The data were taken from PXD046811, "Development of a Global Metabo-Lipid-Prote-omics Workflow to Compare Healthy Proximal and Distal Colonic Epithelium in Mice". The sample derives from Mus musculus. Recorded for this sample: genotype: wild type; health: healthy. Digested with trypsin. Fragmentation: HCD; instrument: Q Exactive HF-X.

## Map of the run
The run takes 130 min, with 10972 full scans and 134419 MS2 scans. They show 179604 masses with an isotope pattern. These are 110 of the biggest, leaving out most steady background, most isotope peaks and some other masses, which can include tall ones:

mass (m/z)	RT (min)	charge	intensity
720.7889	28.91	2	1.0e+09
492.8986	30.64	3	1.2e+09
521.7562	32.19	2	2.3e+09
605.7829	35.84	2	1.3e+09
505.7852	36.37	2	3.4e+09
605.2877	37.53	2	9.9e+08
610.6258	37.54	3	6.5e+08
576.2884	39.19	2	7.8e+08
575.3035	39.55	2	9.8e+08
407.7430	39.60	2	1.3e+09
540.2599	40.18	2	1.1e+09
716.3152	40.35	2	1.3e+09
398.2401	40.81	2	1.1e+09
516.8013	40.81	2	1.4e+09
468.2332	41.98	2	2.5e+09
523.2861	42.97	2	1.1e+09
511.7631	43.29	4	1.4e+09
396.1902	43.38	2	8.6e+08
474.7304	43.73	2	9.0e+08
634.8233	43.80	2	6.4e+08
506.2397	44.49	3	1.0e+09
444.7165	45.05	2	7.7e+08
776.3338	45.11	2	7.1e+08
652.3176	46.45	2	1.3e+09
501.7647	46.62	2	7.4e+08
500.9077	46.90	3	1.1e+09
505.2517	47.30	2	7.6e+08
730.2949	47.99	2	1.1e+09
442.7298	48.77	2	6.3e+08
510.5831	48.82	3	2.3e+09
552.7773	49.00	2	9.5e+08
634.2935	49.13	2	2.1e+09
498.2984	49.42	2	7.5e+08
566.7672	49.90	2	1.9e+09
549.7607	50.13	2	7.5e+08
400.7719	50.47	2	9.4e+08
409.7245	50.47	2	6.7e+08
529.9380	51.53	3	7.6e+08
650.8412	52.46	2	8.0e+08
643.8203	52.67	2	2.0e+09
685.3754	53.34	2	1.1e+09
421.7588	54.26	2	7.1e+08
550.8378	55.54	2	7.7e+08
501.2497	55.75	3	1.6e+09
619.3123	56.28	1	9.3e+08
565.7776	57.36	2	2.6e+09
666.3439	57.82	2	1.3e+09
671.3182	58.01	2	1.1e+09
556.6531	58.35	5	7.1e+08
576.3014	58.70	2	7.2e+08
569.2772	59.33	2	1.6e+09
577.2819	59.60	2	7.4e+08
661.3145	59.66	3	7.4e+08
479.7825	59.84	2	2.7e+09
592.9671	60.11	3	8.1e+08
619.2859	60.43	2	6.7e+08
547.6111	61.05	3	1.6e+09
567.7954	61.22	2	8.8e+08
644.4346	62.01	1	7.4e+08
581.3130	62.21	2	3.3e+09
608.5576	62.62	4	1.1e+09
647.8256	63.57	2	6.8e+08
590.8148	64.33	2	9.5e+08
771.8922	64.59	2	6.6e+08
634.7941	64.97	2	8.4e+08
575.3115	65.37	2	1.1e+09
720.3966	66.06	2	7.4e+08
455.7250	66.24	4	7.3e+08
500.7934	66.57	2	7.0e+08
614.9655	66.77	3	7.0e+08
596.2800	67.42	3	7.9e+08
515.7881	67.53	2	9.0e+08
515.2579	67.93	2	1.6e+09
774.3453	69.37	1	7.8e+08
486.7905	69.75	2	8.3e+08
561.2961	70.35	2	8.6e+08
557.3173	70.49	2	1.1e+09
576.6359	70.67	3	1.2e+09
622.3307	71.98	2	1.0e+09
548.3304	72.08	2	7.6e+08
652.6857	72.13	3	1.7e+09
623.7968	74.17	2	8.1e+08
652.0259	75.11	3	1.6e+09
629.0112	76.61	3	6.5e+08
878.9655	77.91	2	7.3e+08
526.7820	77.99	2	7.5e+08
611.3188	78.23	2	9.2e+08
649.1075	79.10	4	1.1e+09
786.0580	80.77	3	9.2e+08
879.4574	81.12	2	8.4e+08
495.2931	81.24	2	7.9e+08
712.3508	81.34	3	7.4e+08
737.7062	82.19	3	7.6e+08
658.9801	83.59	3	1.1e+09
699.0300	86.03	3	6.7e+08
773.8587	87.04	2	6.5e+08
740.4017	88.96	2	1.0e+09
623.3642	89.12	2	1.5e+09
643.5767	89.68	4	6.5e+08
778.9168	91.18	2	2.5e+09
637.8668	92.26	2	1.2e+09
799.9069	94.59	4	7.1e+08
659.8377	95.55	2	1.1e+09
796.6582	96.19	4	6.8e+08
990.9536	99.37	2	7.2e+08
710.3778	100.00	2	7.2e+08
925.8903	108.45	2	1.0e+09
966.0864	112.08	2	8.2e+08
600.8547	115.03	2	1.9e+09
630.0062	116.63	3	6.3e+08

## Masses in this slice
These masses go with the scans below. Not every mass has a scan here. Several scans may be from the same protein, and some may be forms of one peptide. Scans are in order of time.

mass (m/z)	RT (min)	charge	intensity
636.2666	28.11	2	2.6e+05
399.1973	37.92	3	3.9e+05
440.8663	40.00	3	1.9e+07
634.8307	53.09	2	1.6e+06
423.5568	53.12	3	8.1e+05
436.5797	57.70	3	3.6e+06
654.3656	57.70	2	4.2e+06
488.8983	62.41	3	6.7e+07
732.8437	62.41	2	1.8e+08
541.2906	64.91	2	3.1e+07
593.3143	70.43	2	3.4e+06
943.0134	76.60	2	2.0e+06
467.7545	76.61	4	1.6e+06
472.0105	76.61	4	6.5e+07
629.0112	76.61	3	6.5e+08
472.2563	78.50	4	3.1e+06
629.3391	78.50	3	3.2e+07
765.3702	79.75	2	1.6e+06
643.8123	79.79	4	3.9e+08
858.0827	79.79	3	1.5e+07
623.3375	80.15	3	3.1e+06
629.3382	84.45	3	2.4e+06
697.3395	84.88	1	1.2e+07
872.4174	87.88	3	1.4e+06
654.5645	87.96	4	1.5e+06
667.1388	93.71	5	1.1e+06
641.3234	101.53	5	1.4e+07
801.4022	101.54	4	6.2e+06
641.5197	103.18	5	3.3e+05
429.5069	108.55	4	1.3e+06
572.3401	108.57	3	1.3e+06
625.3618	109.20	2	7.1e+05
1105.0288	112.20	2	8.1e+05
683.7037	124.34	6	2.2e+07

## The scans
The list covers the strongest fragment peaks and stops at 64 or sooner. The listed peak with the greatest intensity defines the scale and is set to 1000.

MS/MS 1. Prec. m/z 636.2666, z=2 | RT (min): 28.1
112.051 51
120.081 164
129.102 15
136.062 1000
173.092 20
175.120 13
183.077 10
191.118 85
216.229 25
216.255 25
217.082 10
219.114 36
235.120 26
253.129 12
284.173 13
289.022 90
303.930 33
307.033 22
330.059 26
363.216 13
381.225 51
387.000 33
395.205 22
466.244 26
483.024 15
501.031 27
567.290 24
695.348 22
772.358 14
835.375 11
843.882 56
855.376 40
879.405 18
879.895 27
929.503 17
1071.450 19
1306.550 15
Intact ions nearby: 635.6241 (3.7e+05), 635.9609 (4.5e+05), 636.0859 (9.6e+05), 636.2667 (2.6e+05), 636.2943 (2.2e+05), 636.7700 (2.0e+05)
Top candidate: EASEC[+57.0215]QTAGYR
Assignment confidence: 90%
Lower-ranked matches: -
From: Complement component C7 (C7, D3YXF5)
Labelled peaks: [(173.092, "a2"), (175.120, "y1"), (183.077, "b2-H2O"), (395.205, "y3"), (466.244, "y4"), (567.290, "y5"), (695.348, "y6"), (855.376, "y7"), (1071.450, "y9")]

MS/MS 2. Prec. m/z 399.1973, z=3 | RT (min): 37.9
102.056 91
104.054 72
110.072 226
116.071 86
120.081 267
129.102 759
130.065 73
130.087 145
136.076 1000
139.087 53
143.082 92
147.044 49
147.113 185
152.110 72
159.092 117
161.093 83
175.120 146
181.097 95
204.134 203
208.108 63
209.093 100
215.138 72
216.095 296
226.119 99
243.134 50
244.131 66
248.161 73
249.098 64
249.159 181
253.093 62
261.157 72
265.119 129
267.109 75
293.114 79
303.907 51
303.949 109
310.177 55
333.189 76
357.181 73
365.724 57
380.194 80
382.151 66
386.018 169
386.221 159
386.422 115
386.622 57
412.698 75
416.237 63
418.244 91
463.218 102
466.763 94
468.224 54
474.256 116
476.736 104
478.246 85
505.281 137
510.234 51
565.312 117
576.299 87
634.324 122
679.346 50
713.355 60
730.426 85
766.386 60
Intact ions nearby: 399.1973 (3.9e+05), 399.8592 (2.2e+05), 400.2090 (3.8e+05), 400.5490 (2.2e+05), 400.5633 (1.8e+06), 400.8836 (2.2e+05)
Top candidate: DKWSNFDRK
Assignment confidence: 90%
Lower-ranked matches: -
From: Sodium/hydrogen exchanger 3 (Slc9a3, G3X939)
Labelled peaks: [(120.081, "immonium F"), (129.102, "y1-H2O"), (130.087, "y1-NH3"), (147.113, "y1"), (152.110, "y2 2+"), (159.092, "immonium W"), (226.119, "b2-H2O"), (244.131, "b2"), (418.244, "y3"), (468.224, "y7-NH3 2+"), (476.736, "y7 2+"), (565.312, "y4"), (679.346, "y5"), (766.386, "y6")]

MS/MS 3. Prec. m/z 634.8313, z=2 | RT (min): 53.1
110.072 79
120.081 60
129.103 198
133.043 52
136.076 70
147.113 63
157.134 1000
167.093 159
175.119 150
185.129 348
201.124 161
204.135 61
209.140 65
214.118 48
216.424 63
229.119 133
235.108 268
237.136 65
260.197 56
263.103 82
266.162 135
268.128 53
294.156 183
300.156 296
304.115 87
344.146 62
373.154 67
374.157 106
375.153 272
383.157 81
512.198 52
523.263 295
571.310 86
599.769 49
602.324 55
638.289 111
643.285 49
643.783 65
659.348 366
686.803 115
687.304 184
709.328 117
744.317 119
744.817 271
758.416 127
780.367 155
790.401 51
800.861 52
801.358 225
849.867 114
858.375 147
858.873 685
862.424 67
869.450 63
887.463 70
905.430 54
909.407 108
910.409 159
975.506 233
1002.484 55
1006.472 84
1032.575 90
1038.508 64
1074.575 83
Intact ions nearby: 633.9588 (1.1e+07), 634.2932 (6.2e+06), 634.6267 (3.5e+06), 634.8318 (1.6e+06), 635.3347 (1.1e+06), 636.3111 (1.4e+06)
Top candidate: VNPDAIGGEALGR
Assignment confidence: 90%
Lower-ranked matches: -
From: a variant or close relative of Hemoglobin subunit beta-1 (Hbb-b1, P02088)
Labelled peaks: [(175.119, "y1"), (214.118, "b2"), (602.324, "y6"), (659.348, "y7"), (1038.508, "y11-NH3")]
Apparently also in the isolation window: ALDLDSSC[+57.0215]KEAADGYQR (3+), giving b2 185.129, b3 300.156, y4 523.263, y5 638.289, y6 709.328, y7 780.367, y8 909.407

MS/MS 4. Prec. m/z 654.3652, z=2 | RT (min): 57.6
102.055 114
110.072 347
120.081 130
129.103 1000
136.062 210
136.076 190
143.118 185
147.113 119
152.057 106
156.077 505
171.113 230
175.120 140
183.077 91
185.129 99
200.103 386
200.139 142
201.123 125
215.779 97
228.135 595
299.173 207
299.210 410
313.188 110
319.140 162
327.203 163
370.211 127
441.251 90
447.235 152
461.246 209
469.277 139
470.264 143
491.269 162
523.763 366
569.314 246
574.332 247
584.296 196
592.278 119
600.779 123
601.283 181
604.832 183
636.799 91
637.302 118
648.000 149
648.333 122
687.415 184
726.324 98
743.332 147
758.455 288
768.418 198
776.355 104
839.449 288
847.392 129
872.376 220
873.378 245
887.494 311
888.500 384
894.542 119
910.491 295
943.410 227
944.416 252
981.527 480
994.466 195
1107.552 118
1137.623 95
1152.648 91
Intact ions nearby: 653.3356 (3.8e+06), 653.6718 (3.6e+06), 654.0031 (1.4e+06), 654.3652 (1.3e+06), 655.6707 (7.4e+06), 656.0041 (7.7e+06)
Top candidate: VAGVAAALAHKYH
Assignment confidence: 99%
Lower-ranked matches: -
From: a variant or close relative of Hemoglobin subunit beta-1 (Hbb-b1, P02088)
Labelled peaks: [(110.072, "immonium H"), (136.076, "immonium Y"), (143.118, "a2"), (156.077, "y1"), (171.113, "b2"), (200.139, "a3"), (228.135, "b3"), (299.173, "AGVA internal"), (299.210, "a4"), (313.188, "VAAA internal"), (319.140, "y2"), (327.203, "b4"), (447.235, "y3"), (469.277, "b6"), (491.269, "y9 2+"), (569.314, "y11 2+"), (584.296, "y4"), (604.832, "y12 2+"), (768.418, "y6"), (839.449, "y7"), (910.491, "y8"), (981.527, "y9"), (1137.623, "y11"), (1152.648, "b12")]

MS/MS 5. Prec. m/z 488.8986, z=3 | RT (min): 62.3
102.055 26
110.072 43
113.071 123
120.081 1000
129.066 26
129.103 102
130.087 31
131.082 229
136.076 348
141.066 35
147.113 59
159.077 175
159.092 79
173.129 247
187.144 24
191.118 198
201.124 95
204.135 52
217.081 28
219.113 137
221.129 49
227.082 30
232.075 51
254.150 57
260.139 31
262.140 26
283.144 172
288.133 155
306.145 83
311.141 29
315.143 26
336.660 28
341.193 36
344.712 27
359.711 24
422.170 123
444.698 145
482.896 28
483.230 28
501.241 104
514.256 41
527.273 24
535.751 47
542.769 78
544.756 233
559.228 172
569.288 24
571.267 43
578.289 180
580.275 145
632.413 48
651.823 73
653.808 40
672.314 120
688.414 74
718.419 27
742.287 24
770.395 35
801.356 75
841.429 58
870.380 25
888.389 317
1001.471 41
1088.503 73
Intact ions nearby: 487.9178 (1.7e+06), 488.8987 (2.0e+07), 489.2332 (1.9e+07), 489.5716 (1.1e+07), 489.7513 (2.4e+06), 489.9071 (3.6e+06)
Top candidate: GTFASLSELHC[+57.0215]DK
Assignment confidence: 99%
Lower-ranked matches: -
From: Hemoglobin subunit beta-1 (Hbb-b1, P02088) (or a close relative)
Labelled peaks: [(102.055, "immonium E"), (110.072, "immonium H"), (120.081, "immonium F"), (129.103, "y1-H2O"), (130.087, "y1-NH3"), (131.082, "a2"), (141.066, "b2-H2O"), (147.113, "y1"), (159.077, "b2"), (173.129, "SL-CO internal"), (191.118, "FA-CO internal"), (201.124, "SL internal"), (217.081, "SE internal"), (219.113, "FA internal"), (262.140, "y2"), (288.133, "b3-H2O"), (306.145, "b3"), (336.660, "y5 2+"), (422.170, "y3"), (444.698, "y7 2+"), (482.896, "parent-H2O 3+"), (483.230, "parent-H2O 3+ M+1"), (501.241, "y8 2+"), (535.751, "y9-H2O 2+"), (544.756, "y9 2+"), (559.228, "y4"), (571.267, "y10-H2O 2+"), (580.275, "y10 2+"), (653.808, "y11 2+"), (672.314, "y5"), (801.356, "y6"), (870.380, "y7-H2O"), (888.389, "y7"), (1001.471, "y8"), (1088.503, "y9")]
Apparently also in the isolation window: YFAGWADKWHGK (3+), giving y2 204.135, b2 311.141, y3 341.193, y4 527.273, y6 770.395, y7 841.429

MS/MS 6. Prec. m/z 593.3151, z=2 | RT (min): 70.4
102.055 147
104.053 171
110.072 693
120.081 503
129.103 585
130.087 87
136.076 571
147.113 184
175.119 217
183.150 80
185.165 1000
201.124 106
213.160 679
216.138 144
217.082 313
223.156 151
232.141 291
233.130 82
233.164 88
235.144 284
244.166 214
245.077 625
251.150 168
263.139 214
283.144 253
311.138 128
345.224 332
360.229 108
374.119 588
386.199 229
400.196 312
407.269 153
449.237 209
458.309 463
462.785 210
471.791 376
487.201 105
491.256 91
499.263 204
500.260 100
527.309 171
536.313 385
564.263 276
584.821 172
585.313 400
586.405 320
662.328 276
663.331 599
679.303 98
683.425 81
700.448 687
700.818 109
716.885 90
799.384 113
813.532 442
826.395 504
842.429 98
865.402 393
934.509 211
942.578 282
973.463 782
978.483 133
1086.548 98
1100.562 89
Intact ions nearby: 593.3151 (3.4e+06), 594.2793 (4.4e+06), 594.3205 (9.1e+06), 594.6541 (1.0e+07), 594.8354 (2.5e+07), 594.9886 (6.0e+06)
Top candidate: VLFYVDSGSAK
Assignment confidence: 90%
Lower-ranked matches: -
From: Complement component C7 (C7, D3YXF5)
Labelled peaks: [(120.081, "immonium F"), (129.103, "y1-H2O"), (130.087, "y1-NH3"), (136.076, "immonium Y"), (147.113, "y1"), (185.165, "a2"), (201.124, "y2-NH3"), (213.160, "b2"), (360.229, "b3"), (449.237, "y5"), (564.263, "y6"), (663.331, "y7"), (826.395, "y8"), (973.463, "y9"), (1086.548, "y10")]
Apparently also in the isolation window: NRLDYHISVQNMMR (3+), giving y1 175.119, b4 499.263, b5 662.328, y5 679.303, b6 799.384, y7 865.402, y8 978.483

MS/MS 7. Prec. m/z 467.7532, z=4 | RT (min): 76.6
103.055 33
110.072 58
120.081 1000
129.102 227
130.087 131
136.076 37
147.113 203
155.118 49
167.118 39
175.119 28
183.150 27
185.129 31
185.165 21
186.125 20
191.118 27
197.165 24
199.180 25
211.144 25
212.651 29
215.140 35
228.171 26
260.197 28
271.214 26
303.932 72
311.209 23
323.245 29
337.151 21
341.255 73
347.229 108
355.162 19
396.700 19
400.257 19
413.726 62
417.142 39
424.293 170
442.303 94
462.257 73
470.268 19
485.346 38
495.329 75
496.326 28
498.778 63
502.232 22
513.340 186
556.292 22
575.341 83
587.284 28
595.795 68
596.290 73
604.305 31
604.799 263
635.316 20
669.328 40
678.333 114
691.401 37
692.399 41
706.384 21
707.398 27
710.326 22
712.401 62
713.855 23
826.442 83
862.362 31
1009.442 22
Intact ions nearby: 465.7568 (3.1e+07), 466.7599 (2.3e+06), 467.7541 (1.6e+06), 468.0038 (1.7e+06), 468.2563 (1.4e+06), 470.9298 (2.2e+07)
Top candidate: KVITAFN[-17.0265]DGLNHLDSLK
Assignment confidence: 75%
Lower-ranked matches: other - 25%
From: Hemoglobin subunit beta-1 (Hbb-b1, P02088) (or a close relative), if the peptide is right
Labelled peaks: [(110.072, "immonium H"), (120.081, "immonium F"), (129.102, "y1-H2O"), (130.087, "y1-NH3"), (147.113, "y1"), (211.144, "b2-NH3"), (212.651, "b4-H2O 2+"), (215.140, "IT internal"), (228.171, "b2"), (260.197, "y2"), (323.245, "b3-H2O"), (341.255, "b3"), (347.229, "y3"), (413.726, "y7 2+"), (417.142, "FN[-17.0265]DG internal"), (424.293, "b4-H2O"), (442.303, "b4"), (462.257, "y4"), (470.268, "y8 2+"), (485.346, "a5"), (495.329, "b5-H2O"), (498.778, "y9 2+"), (513.340, "b5"), (556.292, "y10 2+"), (575.341, "y5"), (595.795, "y11-H2O 2+"), (596.290, "y11-NH3 2+"), (604.799, "y11 2+"), (669.328, "y12-H2O 2+"), (678.333, "y12 2+"), (712.401, "y6"), (713.855, "y13 2+"), (826.442, "y7")]

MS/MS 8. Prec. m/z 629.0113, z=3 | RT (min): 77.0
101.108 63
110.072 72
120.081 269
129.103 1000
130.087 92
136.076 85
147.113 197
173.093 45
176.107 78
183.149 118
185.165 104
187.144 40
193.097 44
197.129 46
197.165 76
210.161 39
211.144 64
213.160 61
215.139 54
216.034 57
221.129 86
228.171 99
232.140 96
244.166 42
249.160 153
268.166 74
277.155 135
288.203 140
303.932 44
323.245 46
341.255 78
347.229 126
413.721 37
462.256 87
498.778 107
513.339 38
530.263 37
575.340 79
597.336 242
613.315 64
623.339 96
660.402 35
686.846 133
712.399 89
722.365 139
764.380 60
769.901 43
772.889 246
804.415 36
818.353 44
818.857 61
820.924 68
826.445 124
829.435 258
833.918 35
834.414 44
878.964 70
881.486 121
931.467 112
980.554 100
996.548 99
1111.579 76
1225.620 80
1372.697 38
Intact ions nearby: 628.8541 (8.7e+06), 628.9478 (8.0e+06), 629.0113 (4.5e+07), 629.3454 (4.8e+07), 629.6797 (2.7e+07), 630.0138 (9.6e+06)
Top candidate: KVITAFNDGLNHLDSLK
Assignment confidence: 99%
Lower-ranked matches: -
From: Hemoglobin subunit beta-1 (Hbb-b1, P02088) (or a close relative)
Labelled peaks: [(101.108, "a1"), (110.072, "immonium H"), (120.081, "immonium F"), (129.103, "y1-H2O"), (130.087, "y1-NH3"), (147.113, "y1"), (173.093, "TA internal"), (185.165, "VI-CO internal"), (187.144, "IT-CO internal"), (197.129, "IT-H2O internal"), (210.161, "b2-H2O"), (211.144, "b2-NH3"), (213.160, "VI internal"), (215.139, "IT internal"), (228.171, "b2"), (323.245, "b3-H2O"), (341.255, "b3"), (347.229, "y3"), (413.721, "y7 2+"), (462.256, "y4"), (498.778, "y9 2+"), (513.339, "b5"), (575.340, "y5"), (613.315, "y11 2+"), (623.339, "parent-NH3 3+"), (660.402, "b6"), (686.846, "y12 2+"), (712.399, "y6"), (722.365, "y13 2+"), (764.380, "y14-NH3 2+"), (769.901, "b14 2+"), (772.889, "y14 2+"), (804.415, "b15-H2O 2+"), (820.924, "y15-NH3 2+"), (826.445, "y7"), (829.435, "y15 2+"), (878.964, "y16 2+"), (996.548, "y9"), (1111.579, "y10"), (1225.620, "y11"), (1372.697, "y12")]

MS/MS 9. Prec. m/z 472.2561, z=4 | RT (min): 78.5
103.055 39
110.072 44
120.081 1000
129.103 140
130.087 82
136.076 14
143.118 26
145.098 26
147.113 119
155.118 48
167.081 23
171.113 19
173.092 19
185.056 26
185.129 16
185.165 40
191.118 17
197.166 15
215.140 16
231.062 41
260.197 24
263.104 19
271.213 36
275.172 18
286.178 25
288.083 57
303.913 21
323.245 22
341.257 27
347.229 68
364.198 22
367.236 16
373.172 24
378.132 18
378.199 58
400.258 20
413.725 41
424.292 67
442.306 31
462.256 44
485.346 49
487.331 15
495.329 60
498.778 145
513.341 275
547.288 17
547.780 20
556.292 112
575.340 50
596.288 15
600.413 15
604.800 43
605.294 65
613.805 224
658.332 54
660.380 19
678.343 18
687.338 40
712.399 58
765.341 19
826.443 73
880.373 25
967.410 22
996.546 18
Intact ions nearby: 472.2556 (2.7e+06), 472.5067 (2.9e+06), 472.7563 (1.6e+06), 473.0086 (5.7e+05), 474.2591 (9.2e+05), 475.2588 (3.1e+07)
Compared with scan 8, the neutral mass is about 0.98 Da heavier. Recurring here: that scan's y3, y4, y5, y6, y7, y7 2+, y9 and y9 2+. Moved by the same mass, divided by the ion's charge: scan 8's y11 2+ to 613.805, y12 2+ to 687.338.
Top candidate: KVITAFN[+0.9840]DGLNHLDSLK
Assignment confidence: 99%
Lower-ranked matches: -
From: Hemoglobin subunit beta-1 (Hbb-b1, P02088) (or a close relative)
Labelled peaks: [(110.072, "immonium H"), (120.081, "immonium F"), (129.103, "y1-H2O"), (130.087, "y1-NH3"), (143.118, "GL-CO internal"), (145.098, "TA-CO internal"), (147.113, "y1"), (171.113, "GL internal"), (173.092, "TA internal"), (215.140, "IT internal"), (231.062, "N[+0.9840]D internal"), (260.197, "y2"), (263.104, "FN[+0.9840] internal"), (286.178, "ITA internal"), (288.083, "N[+0.9840]DG internal"), (323.245, "b3-H2O"), (341.257, "b3"), (347.229, "y3"), (378.132, "FN[+0.9840]D internal"), (413.725, "y7 2+"), (424.292, "b4-H2O"), (442.306, "b4"), (462.256, "y4"), (485.346, "a5"), (495.329, "b5-H2O"), (498.778, "y9 2+"), (513.341, "b5"), (547.288, "y10-H2O 2+"), (547.780, "y10-NH3 2+"), (556.292, "y10 2+"), (575.340, "y5"), (604.800, "y11-H2O 2+"), (605.294, "y11-NH3 2+"), (613.805, "y11 2+"), (687.338, "y12 2+"), (712.399, "y6"), (826.443, "y7"), (996.546, "y9")]

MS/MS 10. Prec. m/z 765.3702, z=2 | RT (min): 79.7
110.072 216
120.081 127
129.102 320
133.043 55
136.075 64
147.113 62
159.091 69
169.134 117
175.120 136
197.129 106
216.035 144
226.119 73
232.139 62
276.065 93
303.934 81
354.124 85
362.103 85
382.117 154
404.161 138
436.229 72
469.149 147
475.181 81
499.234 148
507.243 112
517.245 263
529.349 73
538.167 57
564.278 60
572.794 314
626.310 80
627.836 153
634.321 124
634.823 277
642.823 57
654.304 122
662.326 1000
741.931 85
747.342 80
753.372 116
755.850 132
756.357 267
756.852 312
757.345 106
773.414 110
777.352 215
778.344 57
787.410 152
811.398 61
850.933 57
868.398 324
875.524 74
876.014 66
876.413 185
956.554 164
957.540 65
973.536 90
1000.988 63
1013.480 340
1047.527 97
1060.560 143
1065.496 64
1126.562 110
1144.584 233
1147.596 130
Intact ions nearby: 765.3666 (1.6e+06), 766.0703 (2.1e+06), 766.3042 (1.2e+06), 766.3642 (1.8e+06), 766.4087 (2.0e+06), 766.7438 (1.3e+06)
Top candidate: C[+57.0215]DKLHVDPENFR
Assignment confidence: 90%
Lower-ranked matches: -
From: Hemoglobin subunit beta-1 (Hbb-b1, P02088) (or a close relative)
Labelled peaks: [(110.072, "immonium H"), (120.081, "immonium F"), (133.043, "a1"), (175.120, "y1"), (276.065, "b2"), (404.161, "b3"), (436.229, "y3"), (499.234, "b4-H2O"), (507.243, "y8 2+"), (517.245, "b4"), (626.310, "a5"), (627.836, "y10 2+"), (654.304, "b5"), (662.326, "y5"), (753.372, "b6"), (756.357, "parent-H2O 2+"), (756.852, "parent-NH3 2+"), (777.352, "y6"), (868.398, "b7"), (876.413, "y7"), (1013.480, "y8"), (1126.562, "y9")]

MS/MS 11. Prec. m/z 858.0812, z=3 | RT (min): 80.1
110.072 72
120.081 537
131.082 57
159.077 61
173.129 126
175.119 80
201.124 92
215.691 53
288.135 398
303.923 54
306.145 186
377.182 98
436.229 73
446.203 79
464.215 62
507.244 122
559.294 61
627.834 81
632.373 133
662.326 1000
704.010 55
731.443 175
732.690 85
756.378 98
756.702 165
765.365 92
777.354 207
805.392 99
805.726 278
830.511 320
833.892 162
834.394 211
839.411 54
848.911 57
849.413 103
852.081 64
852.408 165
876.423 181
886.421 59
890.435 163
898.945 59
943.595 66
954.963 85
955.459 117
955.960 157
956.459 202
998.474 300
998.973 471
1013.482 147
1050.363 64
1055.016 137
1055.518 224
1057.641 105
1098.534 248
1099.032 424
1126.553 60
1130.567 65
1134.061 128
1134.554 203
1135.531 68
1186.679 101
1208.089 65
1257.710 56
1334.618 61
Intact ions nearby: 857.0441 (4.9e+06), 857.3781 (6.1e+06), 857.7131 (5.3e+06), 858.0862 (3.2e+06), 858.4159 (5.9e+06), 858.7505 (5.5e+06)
Relative to scan 10, this peptide measures about 1042.50 Da heavier. The peaks in common include that scan's y1, y3, y5, y6, y7, y8, y8 2+ and y10 2+.
Top candidate: GTFASLSELHC[+57.0215]DKLHVDPENFR
Assignment confidence: 99%
Lower-ranked matches: -
From: Hemoglobin subunit beta-1 (Hbb-b1, P02088) (or a close relative)
Labelled peaks: [(110.072, "immonium H"), (120.081, "immonium F"), (131.082, "a2"), (159.077, "b2"), (175.119, "y1"), (288.135, "b3-H2O"), (306.145, "b3"), (377.182, "b4"), (436.229, "y3"), (446.203, "b5-H2O"), (464.215, "b5"), (507.244, "y8 2+"), (559.294, "b6-H2O"), (627.834, "y10 2+"), (662.326, "y5"), (765.365, "y12 2+"), (777.354, "y6"), (805.392, "y20 3+"), (805.726, "y20 3+ M+1"), (833.892, "y13 2+"), (834.394, "y13 2+ M+1"), (848.911, "b15 2+"), (849.413, "b15 2+ M+1"), (852.081, "parent-H2O 3+"), (852.408, "parent-NH3 3+"), (876.423, "y7"), (890.435, "y14 2+"), (954.963, "y15 2+"), (955.459, "y15 2+ M+1"), (955.960, "b17 2+"), (956.459, "b17 2+ M+1"), (998.474, "y16 2+"), (998.973, "y16 2+ M+1"), (1013.482, "y8"), (1055.016, "y17 2+"), (1055.518, "y17 2+ M+1"), (1098.534, "y18 2+"), (1099.032, "y18 2+ M+1")]
Apparently also in the isolation window: TVEEAENIVVTTGVVR (2+), giving b2 201.124, y6 632.373, y7 731.443, y8 830.511, b8 886.421, y9 943.595, y10 1057.641, y11 1186.679

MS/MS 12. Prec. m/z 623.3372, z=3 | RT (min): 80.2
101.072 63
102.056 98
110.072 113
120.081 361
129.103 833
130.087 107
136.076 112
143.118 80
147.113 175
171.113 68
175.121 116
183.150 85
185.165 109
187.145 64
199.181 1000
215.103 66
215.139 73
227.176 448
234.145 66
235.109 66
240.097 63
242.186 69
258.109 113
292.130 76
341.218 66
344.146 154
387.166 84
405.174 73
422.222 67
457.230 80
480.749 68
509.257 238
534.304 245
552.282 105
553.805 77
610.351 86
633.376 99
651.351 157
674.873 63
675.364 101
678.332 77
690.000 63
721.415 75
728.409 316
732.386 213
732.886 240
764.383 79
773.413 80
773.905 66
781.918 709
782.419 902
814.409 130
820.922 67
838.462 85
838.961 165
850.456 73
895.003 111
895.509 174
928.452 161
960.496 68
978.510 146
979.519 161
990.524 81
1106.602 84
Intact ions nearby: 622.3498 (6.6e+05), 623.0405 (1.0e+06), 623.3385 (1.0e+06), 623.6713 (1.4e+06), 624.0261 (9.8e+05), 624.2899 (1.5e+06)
Top candidate: KVITAFNDGLN[-17.0265]HLDSLK
Assignment confidence: 35%
Lower-ranked matches: other - 65%
From: Hemoglobin subunit beta-1 (Hbb-b1, P02088) (or a close relative), if the peptide is right
Labelled peaks: [(110.072, "immonium H"), (120.081, "immonium F"), (129.103, "y1-H2O"), (130.087, "y1-NH3"), (147.113, "y1"), (242.186, "y2-H2O"), (678.332, "y12 2+"), (764.383, "y14 2+"), (820.922, "y15 2+"), (979.519, "y9")]

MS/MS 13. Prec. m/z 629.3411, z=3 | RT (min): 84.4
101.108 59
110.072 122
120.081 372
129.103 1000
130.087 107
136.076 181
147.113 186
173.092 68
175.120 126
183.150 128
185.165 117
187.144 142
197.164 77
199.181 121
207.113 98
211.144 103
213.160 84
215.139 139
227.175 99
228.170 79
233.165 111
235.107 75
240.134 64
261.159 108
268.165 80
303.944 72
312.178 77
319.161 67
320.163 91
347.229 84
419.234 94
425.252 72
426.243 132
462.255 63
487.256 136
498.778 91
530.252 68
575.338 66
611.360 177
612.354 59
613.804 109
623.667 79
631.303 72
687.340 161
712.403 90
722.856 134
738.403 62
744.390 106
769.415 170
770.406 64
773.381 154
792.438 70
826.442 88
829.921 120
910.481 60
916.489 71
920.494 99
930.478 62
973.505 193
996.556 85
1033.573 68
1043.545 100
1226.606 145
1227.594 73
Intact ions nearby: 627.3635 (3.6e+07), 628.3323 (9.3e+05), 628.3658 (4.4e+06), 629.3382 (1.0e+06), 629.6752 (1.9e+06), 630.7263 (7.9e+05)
The same neutral mass as scan 9, in a different charge state, but 6 min later. Shared peaks include that scan's y4, y5, y6, y7, y9, y9 2+, y11 2+ and y12 2+.
Top candidate: KVITAFN[+0.9840]DGLNHLDSLK
Assignment confidence: 95%
Lower-ranked matches: -
From: Hemoglobin subunit beta-1 (Hbb-b1, P02088) (or a close relative)
Labelled peaks: [(101.108, "a1"), (110.072, "immonium H"), (120.081, "immonium F"), (129.103, "y1-H2O"), (130.087, "y1-NH3"), (147.113, "y1"), (211.144, "b2-NH3"), (228.170, "b2"), (320.163, "TAF internal"), (347.229, "y3"), (462.255, "y4"), (498.778, "y9 2+"), (575.338, "y5"), (613.804, "y11 2+"), (623.667, "parent-NH3 3+"), (687.340, "y12 2+"), (712.403, "y6"), (722.856, "y13 2+"), (770.406, "b14 2+"), (773.381, "y14 2+"), (826.442, "y7"), (829.921, "y15 2+"), (996.556, "y9"), (1043.545, "b10-NH3"), (1226.606, "y11")]

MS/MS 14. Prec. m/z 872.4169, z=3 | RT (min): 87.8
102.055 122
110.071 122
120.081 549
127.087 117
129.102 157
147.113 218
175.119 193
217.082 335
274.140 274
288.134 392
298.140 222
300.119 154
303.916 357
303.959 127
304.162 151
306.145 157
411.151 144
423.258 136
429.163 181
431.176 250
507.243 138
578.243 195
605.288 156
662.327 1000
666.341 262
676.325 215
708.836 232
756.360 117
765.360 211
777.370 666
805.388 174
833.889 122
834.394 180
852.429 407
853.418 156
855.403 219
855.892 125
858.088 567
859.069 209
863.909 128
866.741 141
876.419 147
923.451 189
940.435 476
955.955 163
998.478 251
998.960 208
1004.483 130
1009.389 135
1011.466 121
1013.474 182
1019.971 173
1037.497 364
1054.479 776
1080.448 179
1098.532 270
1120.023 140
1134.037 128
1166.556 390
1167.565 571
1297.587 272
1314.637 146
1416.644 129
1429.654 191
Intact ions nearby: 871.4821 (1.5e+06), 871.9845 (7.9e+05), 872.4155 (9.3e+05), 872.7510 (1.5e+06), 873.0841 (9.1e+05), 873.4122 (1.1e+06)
Top candidate: not identified

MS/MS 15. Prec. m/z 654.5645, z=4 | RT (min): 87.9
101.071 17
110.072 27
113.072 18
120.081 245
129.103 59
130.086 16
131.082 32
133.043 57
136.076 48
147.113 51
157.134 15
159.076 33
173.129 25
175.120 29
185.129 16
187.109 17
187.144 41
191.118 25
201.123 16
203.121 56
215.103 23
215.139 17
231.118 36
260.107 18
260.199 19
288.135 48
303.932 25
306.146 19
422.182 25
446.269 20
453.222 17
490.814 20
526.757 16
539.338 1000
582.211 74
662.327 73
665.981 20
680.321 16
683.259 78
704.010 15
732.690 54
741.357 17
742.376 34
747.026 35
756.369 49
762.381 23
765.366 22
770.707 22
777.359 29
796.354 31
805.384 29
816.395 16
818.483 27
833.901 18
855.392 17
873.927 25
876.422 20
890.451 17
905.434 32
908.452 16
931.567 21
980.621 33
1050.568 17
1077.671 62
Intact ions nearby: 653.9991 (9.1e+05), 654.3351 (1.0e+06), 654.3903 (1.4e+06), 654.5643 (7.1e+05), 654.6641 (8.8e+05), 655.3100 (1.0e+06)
Top candidate: unassigned

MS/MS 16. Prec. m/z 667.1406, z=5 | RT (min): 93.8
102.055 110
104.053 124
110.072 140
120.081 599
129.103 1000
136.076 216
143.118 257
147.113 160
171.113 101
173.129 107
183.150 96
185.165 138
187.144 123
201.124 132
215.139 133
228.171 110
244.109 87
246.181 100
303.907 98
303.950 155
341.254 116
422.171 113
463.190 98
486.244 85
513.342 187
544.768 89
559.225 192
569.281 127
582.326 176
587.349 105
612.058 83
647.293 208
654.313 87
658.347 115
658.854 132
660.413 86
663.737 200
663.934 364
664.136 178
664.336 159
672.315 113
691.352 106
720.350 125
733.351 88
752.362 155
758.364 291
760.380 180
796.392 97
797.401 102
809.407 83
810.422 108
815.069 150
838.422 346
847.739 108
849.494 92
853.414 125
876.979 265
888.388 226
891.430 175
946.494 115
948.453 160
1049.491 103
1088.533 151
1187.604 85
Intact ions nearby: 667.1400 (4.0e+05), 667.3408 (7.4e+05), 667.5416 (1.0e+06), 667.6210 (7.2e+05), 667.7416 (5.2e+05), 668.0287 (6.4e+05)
Top candidate: KVITAFNDGLNHLDSLKGTFASLSELHC[+57.0215]DK isolated at M+1
Assignment confidence: 40%
Lower-ranked matches: KVITAFNDGLN[+0.9840]HLDSLKGTFASLSELHC[+57.0215]DK - 35%; other - 25%
The extra dalton could be deamidation or an isotope peak.
From: Hemoglobin subunit beta-1 (Hbb-b1, P02088) (or a close relative), if the peptide is right
Labelled peaks under the best match: [(102.055, "immonium E"), (110.072, "immonium H"), (120.081, "immonium F"), (129.103, "y1-H2O"), (147.113, "y1"), (228.171, "b2"), (341.254, "b3"), (422.171, "y3"), (513.342, "b5"), (559.225, "y4"), (660.413, "b6"), (672.315, "y5"), (888.388, "y7"), (946.494, "b9")]

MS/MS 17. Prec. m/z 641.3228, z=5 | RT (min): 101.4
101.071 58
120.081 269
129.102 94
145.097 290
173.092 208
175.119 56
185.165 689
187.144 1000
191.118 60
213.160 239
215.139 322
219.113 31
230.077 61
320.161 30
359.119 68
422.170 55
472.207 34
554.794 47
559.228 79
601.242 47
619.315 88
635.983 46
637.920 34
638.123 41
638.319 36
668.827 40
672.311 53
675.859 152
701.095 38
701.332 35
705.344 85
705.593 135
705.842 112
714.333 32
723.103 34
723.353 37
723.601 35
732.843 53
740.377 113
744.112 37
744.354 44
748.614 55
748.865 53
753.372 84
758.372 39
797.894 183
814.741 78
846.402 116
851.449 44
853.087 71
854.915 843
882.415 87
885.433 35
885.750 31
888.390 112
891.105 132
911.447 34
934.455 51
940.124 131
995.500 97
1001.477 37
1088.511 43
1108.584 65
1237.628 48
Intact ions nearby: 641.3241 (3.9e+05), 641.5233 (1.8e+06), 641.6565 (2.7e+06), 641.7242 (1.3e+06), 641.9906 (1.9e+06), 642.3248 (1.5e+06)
Against scan 5, this peptide measures about 1737.90 Da heavier. Shared peaks include that scan's y3, y4, y5, y7, y8 and y9.
Top candidate: VITAFNDGLNHLDSLKGTFASLSELHC[+57.0215]DK
Assignment confidence: 90%
Lower-ranked matches: -
From: Hemoglobin subunit beta-1 (Hbb-b1, P02088) (or a close relative)
Labelled peaks: [(120.081, "immonium F"), (129.102, "y1-H2O"), (185.165, "a2"), (213.160, "b2"), (320.161, "TAF internal"), (422.170, "y3"), (559.228, "y4"), (637.920, "parent-NH3 5+"), (638.123, "parent-NH3 5+ M+1"), (638.319, "parent-NH3 5+ M+2"), (672.311, "y5"), (705.842, "b13 2+"), (732.843, "y13 2+"), (740.377, "b14-H2O 2+"), (744.354, "b7-NH3"), (814.741, "y22 3+"), (853.087, "y23 3+"), (888.390, "y7"), (891.105, "y24 3+"), (940.124, "y25 3+"), (1001.477, "y8"), (1088.511, "y9")]
Apparently also in the isolation window: TLNDELEIIEGMKFDR (3+), giving y1 175.119, b2 215.139, y6 753.372, y7 882.415, y8 995.500, y9 1108.584, y10 1237.628

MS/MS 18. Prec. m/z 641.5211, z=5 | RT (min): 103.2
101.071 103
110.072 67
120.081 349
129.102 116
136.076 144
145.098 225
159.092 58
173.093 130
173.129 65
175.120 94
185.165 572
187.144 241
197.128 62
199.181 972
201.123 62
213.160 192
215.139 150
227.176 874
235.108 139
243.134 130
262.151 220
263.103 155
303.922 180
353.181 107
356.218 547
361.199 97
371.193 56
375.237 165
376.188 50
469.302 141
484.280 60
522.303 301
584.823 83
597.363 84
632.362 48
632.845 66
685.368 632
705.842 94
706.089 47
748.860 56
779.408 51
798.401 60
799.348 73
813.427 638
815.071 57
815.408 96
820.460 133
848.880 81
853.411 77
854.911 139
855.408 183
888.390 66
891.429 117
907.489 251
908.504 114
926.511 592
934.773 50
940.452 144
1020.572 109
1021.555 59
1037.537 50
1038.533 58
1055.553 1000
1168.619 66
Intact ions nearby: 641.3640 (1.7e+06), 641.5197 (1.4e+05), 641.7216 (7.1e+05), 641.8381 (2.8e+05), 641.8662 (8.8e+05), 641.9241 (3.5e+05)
Top candidate: VITAFN[+0.9840]DGLNHLDSLKGTFASLSELHC[+57.0215]DK
Assignment confidence: 15%
Lower-ranked matches: VITAFNDGLN[+0.9840]HLDSLKGTFASLSELHC[+57.0215]DK - 10%; VITAFNDGLNHLDSLKGTFASLSELHC[+57.0215]DK isolated at M+1 - 5%; other - 70%
From: Hemoglobin subunit beta-1 (Hbb-b1, P02088) (or a close relative), if the peptide is right
Labelled peaks under the best match: [(110.072, "immonium H"), (120.081, "immonium F"), (129.102, "y1-H2O"), (185.165, "a2"), (213.160, "b2"), (888.390, "y7"), (891.429, "y24 3+"), (940.452, "y25 3+")]

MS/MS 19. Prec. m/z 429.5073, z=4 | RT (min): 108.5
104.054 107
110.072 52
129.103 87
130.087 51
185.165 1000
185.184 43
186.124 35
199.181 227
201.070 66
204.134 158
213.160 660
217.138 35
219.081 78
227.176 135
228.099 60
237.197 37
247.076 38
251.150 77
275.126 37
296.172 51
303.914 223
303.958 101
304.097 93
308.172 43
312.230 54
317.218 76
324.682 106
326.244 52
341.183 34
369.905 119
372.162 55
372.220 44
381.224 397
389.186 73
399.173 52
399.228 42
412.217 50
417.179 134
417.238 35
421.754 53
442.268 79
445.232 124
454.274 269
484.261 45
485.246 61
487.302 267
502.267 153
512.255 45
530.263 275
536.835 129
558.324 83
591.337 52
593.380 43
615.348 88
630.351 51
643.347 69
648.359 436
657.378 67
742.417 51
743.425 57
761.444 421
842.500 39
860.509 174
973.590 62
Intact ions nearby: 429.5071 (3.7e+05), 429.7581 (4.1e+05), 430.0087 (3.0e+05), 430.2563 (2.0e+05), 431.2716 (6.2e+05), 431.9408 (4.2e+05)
Top candidate: LLGN[+0.9840]MIVIVLGHHLGK
Assignment confidence: 95%
Lower-ranked matches: -
From: Hemoglobin subunit beta-1 (Hbb-b1, P02088) (or a close relative)
Labelled peaks: [(104.054, "immonium M"), (110.072, "immonium H"), (129.103, "y1-H2O"), (130.087, "y1-NH3"), (185.165, "IV-CO internal"), (186.124, "y2-H2O"), (199.181, "a2"), (204.134, "y2"), (213.160, "IV internal"), (219.081, "N[+0.9840]M-CO internal"), (227.176, "b2"), (247.076, "N[+0.9840]M internal"), (251.150, "HL internal"), (275.126, "HH internal"), (296.172, "y5 2+"), (304.097, "GN[+0.9840]M internal"), (308.172, "LGH internal"), (312.230, "VIV internal"), (317.218, "y3"), (324.682, "y6 2+"), (326.244, "IVI internal"), (381.224, "y7 2+"), (399.228, "b4"), (417.179, "LGN[+0.9840]M internal"), (445.232, "LGHH internal"), (454.274, "y4"), (487.302, "y9 2+"), (502.267, "a5"), (512.255, "b5-H2O"), (530.263, "b5"), (536.835, "y10 2+"), (591.337, "y5"), (593.380, "y11 2+"), (643.347, "b6"), (648.359, "y6"), (742.417, "b7"), (761.444, "y7"), (860.509, "y8"), (973.590, "y9")]

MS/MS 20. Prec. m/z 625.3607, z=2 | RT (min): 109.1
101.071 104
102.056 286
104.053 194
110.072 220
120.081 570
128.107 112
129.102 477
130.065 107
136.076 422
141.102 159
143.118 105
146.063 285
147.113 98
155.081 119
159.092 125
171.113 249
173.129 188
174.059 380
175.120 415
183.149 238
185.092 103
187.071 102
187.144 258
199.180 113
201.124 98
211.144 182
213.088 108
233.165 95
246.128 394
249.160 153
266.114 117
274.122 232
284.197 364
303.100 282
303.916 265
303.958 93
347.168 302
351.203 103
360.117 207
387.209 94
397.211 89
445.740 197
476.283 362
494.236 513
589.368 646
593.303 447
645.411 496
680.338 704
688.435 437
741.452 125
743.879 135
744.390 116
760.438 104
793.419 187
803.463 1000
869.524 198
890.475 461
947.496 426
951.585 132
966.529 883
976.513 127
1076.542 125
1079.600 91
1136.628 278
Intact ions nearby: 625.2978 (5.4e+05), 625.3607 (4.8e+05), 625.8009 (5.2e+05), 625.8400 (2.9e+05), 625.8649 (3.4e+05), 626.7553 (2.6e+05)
Top candidate: LGLYDVISTLR
Assignment confidence: 99%
Lower-ranked matches: -
From: ICOS ligand (Icoslg, Q9JHJ8)
Labelled peaks: [(136.076, "immonium Y"), (143.118, "a2"), (171.113, "b2"), (175.120, "y1"), (284.197, "b3"), (476.283, "y4"), (589.368, "y5"), (688.435, "y6"), (803.463, "y7"), (966.529, "y8"), (1079.600, "y9"), (1136.628, "y10")]

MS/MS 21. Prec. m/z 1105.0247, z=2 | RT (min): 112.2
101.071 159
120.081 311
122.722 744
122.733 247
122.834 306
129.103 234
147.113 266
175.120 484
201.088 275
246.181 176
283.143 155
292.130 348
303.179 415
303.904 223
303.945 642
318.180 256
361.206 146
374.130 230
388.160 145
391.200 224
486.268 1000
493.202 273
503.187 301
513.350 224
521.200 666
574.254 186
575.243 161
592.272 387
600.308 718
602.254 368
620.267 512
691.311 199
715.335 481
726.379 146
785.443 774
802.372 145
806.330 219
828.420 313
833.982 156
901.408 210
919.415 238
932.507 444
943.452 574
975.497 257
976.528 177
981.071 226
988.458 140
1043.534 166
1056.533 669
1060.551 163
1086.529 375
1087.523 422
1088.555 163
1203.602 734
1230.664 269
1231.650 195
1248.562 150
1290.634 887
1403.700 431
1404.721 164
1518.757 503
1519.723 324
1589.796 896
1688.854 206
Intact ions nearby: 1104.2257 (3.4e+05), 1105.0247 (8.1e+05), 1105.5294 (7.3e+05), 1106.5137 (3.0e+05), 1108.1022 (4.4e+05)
Top candidate: GGDSGFVADLSFLDLDNPAGNK
Assignment confidence: 99%
Lower-ranked matches: -
From: Complement component C7 (C7, D3YXF5)
Labelled peaks: [(120.081, "immonium F"), (129.103, "y1-H2O"), (147.113, "y1"), (283.143, "NPA internal"), (292.130, "SGF internal"), (318.180, "y3"), (374.130, "b5"), (391.200, "SGFV internal"), (486.268, "y5"), (493.202, "a6"), (503.187, "b6-H2O"), (521.200, "b6"), (592.272, "a7"), (600.308, "y6"), (602.254, "b7-H2O"), (620.267, "b7"), (691.311, "b8"), (715.335, "y7"), (806.330, "b9"), (828.420, "y8"), (901.408, "b10-H2O"), (919.415, "b10"), (943.452, "y9"), (1056.533, "y10"), (1203.602, "y11"), (1290.634, "y12"), (1403.700, "y13"), (1518.757, "y14"), (1589.796, "y15"), (1688.854, "y16")]

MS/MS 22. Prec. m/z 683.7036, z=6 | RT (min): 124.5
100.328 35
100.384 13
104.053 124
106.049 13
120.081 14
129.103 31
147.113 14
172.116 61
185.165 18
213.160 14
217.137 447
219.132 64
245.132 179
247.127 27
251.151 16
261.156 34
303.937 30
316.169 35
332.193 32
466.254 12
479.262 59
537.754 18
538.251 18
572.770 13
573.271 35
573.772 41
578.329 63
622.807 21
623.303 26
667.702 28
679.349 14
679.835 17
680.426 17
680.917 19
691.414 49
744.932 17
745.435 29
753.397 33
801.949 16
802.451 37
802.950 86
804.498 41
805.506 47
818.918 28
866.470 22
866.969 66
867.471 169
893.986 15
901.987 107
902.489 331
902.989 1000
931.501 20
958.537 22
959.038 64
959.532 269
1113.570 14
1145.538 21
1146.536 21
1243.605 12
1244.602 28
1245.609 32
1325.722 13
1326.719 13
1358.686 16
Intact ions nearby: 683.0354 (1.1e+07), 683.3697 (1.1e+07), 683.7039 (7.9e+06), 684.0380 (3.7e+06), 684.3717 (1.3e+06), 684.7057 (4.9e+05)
Top candidate: LHVDPENFRLLGNMIVIVLGHHLGKDFTPAAQAAFQK
Assignment confidence: 60%
Lower-ranked matches: other - 40%
From: Hemoglobin subunit beta-1 (Hbb-b1, P02088) (or a close relative), if the peptide is right
Labelled peaks: [(104.053, "immonium M"), (120.081, "immonium F"), (129.103, "y1-H2O"), (147.113, "y1"), (251.151, "b2"), (466.254, "y9 2+"), (753.397, "b13 2+"), (818.918, "b14 2+"), (931.501, "y9"), (959.532, "y27 3+")]
Apparently also in the isolation window: MLAEDELRDAVLLVFANK (3+), giving b2 245.132, y2 261.156, b3 316.169, y3 332.193, y4 479.262, y5 578.329, y6 691.414, y7 804.498, b11 1243.605

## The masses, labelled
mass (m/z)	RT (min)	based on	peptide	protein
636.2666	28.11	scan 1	EASEC[+57.0215]QTAGYR	C7
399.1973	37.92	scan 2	DKWSNFDRK	Slc9a3
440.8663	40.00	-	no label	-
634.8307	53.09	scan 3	VNPDAIGGEALGR	a variant or close relative of Hbb-b1
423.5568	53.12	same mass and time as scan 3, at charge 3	VNPDAIGGEALGR	a variant or close relative of Hbb-b1
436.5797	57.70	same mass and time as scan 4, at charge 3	VAGVAAALAHKYH	a variant or close relative of Hbb-b1
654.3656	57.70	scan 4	VAGVAAALAHKYH	a variant or close relative of Hbb-b1
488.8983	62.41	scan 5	GTFASLSELHC[+57.0215]DK	Hbb-b1 (or a close relative)
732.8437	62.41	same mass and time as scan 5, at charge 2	GTFASLSELHC[+57.0215]DK	Hbb-b1 (or a close relative)
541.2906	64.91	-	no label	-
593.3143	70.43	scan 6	VLFYVDSGSAK	C7
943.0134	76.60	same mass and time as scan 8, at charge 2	KVITAFNDGLNHLDSLK	Hbb-b1 (or a close relative)
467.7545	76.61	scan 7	KVITAFN[-17.0265]DGLNHLDSLK (uncertain)	Hbb-b1 (or a close relative), if the peptide is right
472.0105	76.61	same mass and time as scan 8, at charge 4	KVITAFNDGLNHLDSLK	Hbb-b1 (or a close relative)
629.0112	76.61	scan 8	KVITAFNDGLNHLDSLK	Hbb-b1 (or a close relative)
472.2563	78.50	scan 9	KVITAFN[+0.9840]DGLNHLDSLK	Hbb-b1 (or a close relative)
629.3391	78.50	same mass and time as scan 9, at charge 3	KVITAFN[+0.9840]DGLNHLDSLK	Hbb-b1 (or a close relative)
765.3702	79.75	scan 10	C[+57.0215]DKLHVDPENFR	Hbb-b1 (or a close relative)
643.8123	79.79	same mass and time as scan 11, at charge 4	GTFASLSELHC[+57.0215]DKLHVDPENFR	Hbb-b1 (or a close relative)
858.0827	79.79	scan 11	GTFASLSELHC[+57.0215]DKLHVDPENFR	Hbb-b1 (or a close relative)
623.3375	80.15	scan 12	KVITAFNDGLN[-17.0265]HLDSLK (only a guess)	Hbb-b1 (or a close relative), if the peptide is right
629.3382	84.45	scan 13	KVITAFN[+0.9840]DGLNHLDSLK	Hbb-b1 (or a close relative)
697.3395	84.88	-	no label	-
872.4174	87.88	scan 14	no label	-
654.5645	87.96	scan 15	no label	-
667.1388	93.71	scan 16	KVITAFNDGLNHLDSLKGTFASLSELHC[+57.0215]DK isolated at M+1 (only a guess)	Hbb-b1 (or a close relative), if the peptide is right
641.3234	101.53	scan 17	VITAFNDGLNHLDSLKGTFASLSELHC[+57.0215]DK	Hbb-b1 (or a close relative)
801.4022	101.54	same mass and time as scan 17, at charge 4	VITAFNDGLNHLDSLKGTFASLSELHC[+57.0215]DK	Hbb-b1 (or a close relative)
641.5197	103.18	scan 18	VITAFN[+0.9840]DGLNHLDSLKGTFASLSELHC[+57.0215]DK (only a guess)	Hbb-b1 (or a close relative), if the peptide is right
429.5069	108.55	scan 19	LLGN[+0.9840]MIVIVLGHHLGK	Hbb-b1 (or a close relative)
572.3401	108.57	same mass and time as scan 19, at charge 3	LLGN[+0.9840]MIVIVLGHHLGK	Hbb-b1 (or a close relative)
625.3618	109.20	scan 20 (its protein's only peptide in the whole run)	LGLYDVISTLR	Icoslg (rests on one peptide)
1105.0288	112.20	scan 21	GGDSGFVADLSFLDLDNPAGNK	C7
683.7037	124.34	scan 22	LHVDPENFRLLGNMIVIVLGHHLGKDFTPAAQAAFQK (uncertain)	Hbb-b1 (or a close relative), if the peptide is right

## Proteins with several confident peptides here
- Scans 1, 6 and 21: 3 peptides of Complement component C7 (C7, D3YXF5). These scans cover residues 314-324, 379-400 and 794-804 of its 845 residues.
- Scans 3, 4, 5, 8, 9, 10, 11, 13, 17 and 19: 8 peptides of Hemoglobin subunit beta-1 (Hbb-b1, P02088) or of its close relatives. Scans 7, 12, 16, 18 and 22 may belong here too.